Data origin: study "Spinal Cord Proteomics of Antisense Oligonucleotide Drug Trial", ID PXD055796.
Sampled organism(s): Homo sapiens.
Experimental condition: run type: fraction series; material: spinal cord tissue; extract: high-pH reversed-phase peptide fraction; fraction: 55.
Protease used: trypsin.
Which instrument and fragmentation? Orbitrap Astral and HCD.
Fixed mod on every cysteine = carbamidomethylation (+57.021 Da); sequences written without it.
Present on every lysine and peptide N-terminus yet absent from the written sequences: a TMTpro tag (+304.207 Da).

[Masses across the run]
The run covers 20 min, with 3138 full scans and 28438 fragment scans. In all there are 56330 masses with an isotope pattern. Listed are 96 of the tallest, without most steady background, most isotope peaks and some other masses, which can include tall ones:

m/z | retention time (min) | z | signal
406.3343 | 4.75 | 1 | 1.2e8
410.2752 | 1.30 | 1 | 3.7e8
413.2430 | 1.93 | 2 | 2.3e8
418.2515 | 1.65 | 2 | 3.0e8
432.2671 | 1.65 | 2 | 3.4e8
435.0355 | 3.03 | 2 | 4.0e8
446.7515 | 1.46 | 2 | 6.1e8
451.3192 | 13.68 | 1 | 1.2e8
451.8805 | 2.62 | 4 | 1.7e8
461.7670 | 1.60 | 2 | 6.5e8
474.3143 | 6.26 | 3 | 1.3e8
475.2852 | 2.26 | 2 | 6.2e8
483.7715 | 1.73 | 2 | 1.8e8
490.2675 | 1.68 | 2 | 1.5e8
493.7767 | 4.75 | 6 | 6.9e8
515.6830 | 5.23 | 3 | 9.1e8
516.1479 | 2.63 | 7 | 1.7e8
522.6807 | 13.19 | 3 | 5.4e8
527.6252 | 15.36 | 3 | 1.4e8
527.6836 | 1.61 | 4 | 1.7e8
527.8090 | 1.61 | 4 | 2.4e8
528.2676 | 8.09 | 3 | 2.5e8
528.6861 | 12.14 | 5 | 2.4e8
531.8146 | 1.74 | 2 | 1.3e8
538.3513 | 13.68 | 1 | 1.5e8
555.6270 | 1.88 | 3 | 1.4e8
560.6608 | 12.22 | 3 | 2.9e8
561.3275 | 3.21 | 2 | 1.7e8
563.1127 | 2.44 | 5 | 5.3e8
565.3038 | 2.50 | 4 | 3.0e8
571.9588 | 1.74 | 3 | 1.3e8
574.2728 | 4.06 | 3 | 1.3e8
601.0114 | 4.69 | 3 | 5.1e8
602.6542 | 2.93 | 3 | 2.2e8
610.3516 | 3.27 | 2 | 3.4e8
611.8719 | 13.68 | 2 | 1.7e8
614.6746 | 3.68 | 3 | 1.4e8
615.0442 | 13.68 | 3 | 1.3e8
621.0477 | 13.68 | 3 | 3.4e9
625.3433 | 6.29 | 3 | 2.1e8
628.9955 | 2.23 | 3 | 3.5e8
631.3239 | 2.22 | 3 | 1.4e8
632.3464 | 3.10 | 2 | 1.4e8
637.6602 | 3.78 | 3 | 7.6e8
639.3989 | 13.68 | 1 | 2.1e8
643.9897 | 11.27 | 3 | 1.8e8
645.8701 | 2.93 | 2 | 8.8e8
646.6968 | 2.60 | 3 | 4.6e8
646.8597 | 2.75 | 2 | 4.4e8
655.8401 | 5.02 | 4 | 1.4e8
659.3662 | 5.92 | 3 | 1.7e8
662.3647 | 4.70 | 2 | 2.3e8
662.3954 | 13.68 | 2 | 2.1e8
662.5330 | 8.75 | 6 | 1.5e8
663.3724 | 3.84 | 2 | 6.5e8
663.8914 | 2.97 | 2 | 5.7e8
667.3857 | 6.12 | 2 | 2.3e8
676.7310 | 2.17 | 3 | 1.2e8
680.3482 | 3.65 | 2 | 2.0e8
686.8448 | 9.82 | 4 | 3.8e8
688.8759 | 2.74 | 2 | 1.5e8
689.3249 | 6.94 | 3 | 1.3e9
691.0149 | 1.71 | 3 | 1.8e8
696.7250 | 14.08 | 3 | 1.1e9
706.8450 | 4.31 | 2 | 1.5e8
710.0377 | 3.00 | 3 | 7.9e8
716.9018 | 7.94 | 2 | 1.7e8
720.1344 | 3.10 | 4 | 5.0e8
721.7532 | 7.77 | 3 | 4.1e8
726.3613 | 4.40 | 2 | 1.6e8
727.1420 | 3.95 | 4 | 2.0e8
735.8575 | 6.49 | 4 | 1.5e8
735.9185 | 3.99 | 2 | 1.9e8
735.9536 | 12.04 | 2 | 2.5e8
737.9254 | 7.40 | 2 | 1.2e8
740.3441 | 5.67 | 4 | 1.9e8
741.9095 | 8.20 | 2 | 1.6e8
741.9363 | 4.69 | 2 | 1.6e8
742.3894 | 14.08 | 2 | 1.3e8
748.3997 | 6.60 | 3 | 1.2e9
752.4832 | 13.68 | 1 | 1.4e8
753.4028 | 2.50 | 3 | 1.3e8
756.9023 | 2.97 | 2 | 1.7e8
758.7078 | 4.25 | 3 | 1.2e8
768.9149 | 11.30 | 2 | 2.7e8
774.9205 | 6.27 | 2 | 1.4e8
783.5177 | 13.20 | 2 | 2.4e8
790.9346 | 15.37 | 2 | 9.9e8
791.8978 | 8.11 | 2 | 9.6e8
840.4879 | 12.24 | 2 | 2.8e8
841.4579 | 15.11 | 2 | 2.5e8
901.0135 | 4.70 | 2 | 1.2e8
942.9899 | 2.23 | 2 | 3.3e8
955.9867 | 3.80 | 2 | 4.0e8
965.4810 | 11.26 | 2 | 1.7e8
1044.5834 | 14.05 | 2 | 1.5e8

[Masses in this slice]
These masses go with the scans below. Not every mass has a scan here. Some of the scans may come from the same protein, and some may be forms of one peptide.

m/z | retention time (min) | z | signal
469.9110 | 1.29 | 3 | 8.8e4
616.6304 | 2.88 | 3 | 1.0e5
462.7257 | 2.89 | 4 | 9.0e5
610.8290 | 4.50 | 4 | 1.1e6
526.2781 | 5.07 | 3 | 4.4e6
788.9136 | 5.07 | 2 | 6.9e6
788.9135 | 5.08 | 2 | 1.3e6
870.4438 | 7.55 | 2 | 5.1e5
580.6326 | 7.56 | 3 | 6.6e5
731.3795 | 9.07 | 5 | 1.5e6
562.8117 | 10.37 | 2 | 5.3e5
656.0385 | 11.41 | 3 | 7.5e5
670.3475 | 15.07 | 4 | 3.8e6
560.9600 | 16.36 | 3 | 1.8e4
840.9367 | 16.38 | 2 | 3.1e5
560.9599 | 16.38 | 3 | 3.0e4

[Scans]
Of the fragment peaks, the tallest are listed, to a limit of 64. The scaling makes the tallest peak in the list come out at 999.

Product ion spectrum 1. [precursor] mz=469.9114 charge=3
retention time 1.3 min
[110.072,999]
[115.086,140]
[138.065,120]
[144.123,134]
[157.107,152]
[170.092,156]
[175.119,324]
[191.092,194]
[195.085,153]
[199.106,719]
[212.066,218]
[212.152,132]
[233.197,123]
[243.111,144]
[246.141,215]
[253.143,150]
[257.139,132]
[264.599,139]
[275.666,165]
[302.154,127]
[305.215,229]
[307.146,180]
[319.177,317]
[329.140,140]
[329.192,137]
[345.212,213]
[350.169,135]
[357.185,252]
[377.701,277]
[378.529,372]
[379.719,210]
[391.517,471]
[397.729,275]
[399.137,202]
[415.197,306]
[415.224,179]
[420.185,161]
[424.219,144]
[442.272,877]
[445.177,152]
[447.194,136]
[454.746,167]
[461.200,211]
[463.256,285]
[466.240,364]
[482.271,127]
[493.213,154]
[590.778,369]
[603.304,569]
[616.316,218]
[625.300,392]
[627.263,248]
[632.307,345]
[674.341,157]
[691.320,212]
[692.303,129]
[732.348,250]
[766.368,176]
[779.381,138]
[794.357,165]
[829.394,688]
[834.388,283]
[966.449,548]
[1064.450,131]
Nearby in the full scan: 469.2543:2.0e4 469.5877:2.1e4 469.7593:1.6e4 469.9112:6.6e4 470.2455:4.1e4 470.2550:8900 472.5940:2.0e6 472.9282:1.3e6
Peaks accounted for: immonium H (110.072), y1-H2O (157.107), y1 (175.119), y5++ (302.154), whole tag (305.215), y3 (319.177), y7++ (415.197), b1 (442.272), y4 (466.240), y5 (603.304), y6 (732.348), y7 (829.394), y8 (966.449)
Leading candidate: HHPEHFSGR (99%)
Protein: Fibronectin (FN1, P02751)

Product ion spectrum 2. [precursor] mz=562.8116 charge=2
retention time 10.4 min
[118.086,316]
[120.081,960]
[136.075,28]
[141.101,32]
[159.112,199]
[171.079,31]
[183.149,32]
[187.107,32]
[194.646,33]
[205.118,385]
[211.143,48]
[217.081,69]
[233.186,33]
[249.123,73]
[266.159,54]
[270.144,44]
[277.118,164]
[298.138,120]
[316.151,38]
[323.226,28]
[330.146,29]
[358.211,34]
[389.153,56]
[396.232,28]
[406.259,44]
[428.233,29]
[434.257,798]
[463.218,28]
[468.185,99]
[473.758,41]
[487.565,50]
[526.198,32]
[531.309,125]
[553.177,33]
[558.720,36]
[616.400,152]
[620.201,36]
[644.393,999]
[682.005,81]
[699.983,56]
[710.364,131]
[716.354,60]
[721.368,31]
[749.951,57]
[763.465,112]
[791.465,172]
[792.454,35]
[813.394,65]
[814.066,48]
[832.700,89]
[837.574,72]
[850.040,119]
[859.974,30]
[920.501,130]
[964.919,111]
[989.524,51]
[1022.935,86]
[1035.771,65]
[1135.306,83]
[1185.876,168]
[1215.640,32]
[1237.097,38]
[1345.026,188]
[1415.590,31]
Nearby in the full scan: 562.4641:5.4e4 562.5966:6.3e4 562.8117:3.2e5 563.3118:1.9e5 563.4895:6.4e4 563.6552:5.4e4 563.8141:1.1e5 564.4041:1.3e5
Peaks accounted for: y1 (118.086), immonium F (120.081), internal-PL-CO (183.149), y2-H2O (187.107), y2 (205.118), internal-PL (211.143), internal-ES (217.081), internal-FE-CO (249.123), internal-FE (277.118), y3-H2O (316.151), internal-PLF (358.211), a1 (406.259), b1 (434.257), y4-H2O (463.218), b2 (531.309), a3 (616.400), b3 (644.393), a4 (763.465), b4 (791.465), b5 (920.501), b6-H2O (989.524)
Leading candidate: EPLFESV (99%)
Protein: Protein-arginine deiminase type-2 (PADI2, Q9Y2J8)

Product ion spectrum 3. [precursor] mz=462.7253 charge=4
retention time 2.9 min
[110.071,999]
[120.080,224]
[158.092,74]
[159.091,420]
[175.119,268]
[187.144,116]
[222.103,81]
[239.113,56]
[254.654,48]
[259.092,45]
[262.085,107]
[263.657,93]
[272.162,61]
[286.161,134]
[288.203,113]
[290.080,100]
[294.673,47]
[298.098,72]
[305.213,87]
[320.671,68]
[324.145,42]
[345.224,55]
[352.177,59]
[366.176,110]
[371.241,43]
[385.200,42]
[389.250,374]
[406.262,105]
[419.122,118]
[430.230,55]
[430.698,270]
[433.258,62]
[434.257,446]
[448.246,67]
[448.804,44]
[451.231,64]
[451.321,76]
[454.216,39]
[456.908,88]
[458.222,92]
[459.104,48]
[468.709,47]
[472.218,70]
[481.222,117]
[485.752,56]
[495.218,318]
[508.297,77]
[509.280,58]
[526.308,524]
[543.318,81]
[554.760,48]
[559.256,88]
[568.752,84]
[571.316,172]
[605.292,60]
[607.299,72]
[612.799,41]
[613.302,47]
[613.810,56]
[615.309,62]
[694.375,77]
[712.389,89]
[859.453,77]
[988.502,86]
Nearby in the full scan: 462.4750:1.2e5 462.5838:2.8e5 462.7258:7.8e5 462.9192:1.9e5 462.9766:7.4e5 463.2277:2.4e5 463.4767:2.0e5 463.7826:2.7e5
Peaks accounted for: immonium H (110.071), immonium F (120.080), y1-NH3 (158.092), immonium W (159.091), y1 (175.119), internal-HT (239.113), y4-H2O++ (254.654), internal-EE (259.092), internal-CE-CO (262.085), y4++ (263.657), b2++ (286.161), y2 (288.203), internal-CE (290.080), internal-HC (298.098), whole tag (305.213), internal-WH (324.145), b3++ (366.176), y3-H2O (371.241), y3 (389.250), a1 (406.262), internal-CEE (419.122), y6++ (430.230), b4++ (430.698), b1 (434.257), precursor-H2O++++ (458.222), y10+++ (472.218), y7-H2O++ (485.752), b5++ (495.218), y4-H2O (508.297), y4-NH3 (509.280), y4 (526.308), a2 (543.318), b6++ (568.752), b2 (571.316), y5-H2O (694.375), y5 (712.389), y6 (859.453), y7 (988.502)
Leading candidate: EHCEEFWHTIR (99%)
Protein: RWD domain-containing protein 2A (RWDD2A, Q9UIY3)

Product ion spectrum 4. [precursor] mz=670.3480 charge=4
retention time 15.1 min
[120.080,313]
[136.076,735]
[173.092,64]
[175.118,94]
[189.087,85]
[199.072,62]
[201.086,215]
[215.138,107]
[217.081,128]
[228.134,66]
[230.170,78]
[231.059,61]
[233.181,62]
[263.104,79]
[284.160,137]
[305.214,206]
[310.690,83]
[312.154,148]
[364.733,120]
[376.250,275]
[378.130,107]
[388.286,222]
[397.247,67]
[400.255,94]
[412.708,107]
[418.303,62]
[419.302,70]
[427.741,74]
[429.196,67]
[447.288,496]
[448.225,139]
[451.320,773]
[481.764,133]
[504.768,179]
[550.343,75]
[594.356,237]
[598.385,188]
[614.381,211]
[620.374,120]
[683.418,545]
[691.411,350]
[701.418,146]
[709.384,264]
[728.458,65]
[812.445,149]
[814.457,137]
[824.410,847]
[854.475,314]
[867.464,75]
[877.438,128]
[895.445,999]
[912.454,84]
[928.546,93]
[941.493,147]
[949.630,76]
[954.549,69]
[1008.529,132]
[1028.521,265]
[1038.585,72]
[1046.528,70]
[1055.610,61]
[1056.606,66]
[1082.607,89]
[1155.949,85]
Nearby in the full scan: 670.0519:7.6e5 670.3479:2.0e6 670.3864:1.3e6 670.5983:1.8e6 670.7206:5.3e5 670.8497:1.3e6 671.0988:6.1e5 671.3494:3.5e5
Peaks accounted for: nothing assigned
Leading candidate: not identified

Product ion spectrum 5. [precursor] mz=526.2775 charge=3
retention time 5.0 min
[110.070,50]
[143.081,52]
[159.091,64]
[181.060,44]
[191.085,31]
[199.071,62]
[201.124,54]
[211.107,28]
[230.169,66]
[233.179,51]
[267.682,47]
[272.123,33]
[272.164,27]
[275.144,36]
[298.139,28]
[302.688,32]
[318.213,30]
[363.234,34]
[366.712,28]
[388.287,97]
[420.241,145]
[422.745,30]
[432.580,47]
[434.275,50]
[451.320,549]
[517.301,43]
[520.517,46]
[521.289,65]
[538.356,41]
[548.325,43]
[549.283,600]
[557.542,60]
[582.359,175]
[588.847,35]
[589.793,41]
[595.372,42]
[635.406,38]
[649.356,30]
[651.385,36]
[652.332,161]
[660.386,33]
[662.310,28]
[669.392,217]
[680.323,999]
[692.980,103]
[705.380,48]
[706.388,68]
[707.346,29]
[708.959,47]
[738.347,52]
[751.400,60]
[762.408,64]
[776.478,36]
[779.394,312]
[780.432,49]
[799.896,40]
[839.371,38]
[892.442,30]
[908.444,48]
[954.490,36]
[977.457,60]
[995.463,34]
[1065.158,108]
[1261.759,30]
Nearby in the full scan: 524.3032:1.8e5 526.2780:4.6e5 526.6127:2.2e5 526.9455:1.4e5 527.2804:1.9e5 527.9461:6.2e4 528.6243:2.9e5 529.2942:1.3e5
Peaks accounted for: b1 (420.241), y1 (451.320), a2 (521.289), b2 (549.283), y2 (582.359), y3-H2O (651.385), a3 (652.332), b3-H2O (662.310), y3 (669.392), b3 (680.323), a4 (751.400), b4 (779.394), b6-H2O (977.457), b6 (995.463)
Leading candidate: DEMVESMK (99%)
Protein: 14-3-3 protein epsilon (YWHAE, P62258)

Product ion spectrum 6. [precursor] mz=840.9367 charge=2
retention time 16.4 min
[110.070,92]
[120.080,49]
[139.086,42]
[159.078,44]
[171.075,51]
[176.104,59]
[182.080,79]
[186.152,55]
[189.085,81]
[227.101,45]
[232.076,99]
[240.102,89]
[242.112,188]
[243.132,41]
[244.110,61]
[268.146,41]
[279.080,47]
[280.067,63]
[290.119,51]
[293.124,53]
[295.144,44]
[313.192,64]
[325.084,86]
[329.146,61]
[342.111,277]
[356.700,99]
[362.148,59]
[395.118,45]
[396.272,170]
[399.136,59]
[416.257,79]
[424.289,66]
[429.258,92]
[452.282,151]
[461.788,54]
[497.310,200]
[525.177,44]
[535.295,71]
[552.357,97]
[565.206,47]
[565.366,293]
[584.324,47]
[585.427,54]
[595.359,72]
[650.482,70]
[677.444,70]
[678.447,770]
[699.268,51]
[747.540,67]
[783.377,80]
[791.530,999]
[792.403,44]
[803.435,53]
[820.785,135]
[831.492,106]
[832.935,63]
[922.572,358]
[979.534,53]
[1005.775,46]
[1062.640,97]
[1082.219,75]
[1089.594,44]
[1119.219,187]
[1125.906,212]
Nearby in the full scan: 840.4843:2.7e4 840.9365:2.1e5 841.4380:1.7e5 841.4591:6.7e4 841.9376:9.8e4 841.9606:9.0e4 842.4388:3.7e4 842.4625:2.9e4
Peaks accounted for: immonium F (120.080), internal-ST-H2O (171.075), y1 (182.080), internal-ST (189.085), internal-AC (232.076), y2 (342.111), a1 (424.289), b1 (452.282), b2 (565.366), b3 (678.447), b4 (791.530), b5 (922.572), b7-H2O (1062.640)
Leading candidate: FLLLMASTSACY (99%)
Protein: Protein-arginine deiminase type-2 (PADI2, Q9Y2J8)

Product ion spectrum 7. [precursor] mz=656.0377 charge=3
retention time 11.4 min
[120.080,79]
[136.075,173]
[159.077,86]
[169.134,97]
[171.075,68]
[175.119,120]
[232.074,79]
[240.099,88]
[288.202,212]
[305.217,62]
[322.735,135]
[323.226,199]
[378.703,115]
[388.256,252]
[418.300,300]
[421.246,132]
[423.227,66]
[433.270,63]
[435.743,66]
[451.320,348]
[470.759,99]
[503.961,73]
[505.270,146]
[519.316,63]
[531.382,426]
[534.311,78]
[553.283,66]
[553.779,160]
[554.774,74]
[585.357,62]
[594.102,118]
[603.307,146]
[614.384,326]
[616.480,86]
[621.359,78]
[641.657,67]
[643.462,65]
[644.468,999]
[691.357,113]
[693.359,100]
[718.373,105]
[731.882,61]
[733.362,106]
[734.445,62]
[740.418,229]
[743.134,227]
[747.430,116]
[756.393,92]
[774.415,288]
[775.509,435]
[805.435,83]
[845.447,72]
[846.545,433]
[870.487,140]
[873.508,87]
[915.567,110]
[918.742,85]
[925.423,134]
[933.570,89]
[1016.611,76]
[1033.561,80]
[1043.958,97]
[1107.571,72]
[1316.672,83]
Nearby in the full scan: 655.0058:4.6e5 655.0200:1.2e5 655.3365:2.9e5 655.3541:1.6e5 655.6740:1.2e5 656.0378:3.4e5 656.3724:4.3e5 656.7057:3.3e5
Peaks accounted for: immonium Y (136.075), internal-AS (159.077), internal-AC (232.074), whole tag (305.217), b1 (418.300), y4++ (423.227), y1 (451.320), b2 (531.382), y2 (614.384), b3 (644.468), y10++ (718.373), y3 (774.415), b4 (775.509), y4 (845.447), b5 (846.545), b6-H2O (915.567), b6 (933.570), b7-H2O (1016.611)
Leading candidate: LLLMASTSACYK (99%)
Protein: Protein-arginine deiminase type-2 (PADI2, Q9Y2J8)

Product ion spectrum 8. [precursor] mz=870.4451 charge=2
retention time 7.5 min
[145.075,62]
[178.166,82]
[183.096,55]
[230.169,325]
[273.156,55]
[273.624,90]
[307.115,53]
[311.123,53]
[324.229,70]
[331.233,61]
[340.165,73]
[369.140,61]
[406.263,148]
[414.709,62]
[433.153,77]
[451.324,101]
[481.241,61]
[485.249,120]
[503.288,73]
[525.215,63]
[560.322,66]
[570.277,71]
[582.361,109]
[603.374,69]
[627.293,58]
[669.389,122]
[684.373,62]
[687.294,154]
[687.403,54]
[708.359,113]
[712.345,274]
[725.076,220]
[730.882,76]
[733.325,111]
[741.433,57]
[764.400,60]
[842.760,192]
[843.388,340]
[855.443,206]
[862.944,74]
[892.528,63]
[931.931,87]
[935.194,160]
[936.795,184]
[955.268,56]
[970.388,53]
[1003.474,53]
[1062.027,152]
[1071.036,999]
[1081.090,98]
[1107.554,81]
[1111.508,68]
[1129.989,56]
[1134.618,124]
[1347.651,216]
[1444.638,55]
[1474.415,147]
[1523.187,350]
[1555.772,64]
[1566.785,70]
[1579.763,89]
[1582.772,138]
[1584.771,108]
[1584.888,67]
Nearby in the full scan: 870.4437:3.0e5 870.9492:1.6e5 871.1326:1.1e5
Against scan 5, the neutral mass is about 163.06 Da heavier. The peaks in common include scan 5's y1, y2 and y3. Moved by the same mass: scan 5's b2 to 712.345 (b3 here), b3 to 843.388 (b4 here).
Peaks accounted for: y1 (451.324), y2 (582.361), y3 (669.389), b3 (712.345), b4 (843.388)
Leading candidate: YDEMVESMK (90%)
Protein: 14-3-3 protein epsilon (YWHAE, P62258)

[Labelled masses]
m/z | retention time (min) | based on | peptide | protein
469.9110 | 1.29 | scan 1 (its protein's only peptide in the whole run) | HHPEHFSGR | FN1 (rests on one peptide)
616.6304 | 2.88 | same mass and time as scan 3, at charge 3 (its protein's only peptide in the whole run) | EHCEEFWHTIR | RWDD2A (rests on one peptide)
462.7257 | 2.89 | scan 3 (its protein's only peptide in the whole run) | EHCEEFWHTIR | RWDD2A (rests on one peptide)
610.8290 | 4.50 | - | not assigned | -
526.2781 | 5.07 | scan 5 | DEMVESMK | YWHAE
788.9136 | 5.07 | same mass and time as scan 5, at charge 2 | DEMVESMK | YWHAE
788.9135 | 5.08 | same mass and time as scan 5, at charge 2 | DEMVESMK | YWHAE
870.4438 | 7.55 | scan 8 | YDEMVESMK | YWHAE
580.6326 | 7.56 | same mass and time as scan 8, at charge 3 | YDEMVESMK | YWHAE
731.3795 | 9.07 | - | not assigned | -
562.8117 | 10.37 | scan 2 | EPLFESV | PADI2
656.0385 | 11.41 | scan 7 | LLLMASTSACYK | PADI2
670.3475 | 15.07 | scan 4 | not assigned | -
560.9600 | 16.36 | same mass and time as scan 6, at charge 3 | FLLLMASTSACY | PADI2
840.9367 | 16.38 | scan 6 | FLLLMASTSACY | PADI2
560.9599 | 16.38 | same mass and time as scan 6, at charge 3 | FLLLMASTSACY | PADI2

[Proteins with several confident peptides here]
- Scans 2, 6 and 7: 3 peptides of Protein-arginine deiminase type-2 (PADI2, Q9Y2J8). These scans cover residues 396-402 and 487-499 of its 665 residues.
- Scans 5 and 8: 2 peptides of 14-3-3 protein epsilon (YWHAE, P62258). These scans cover residues 20-28 of its 255 residues.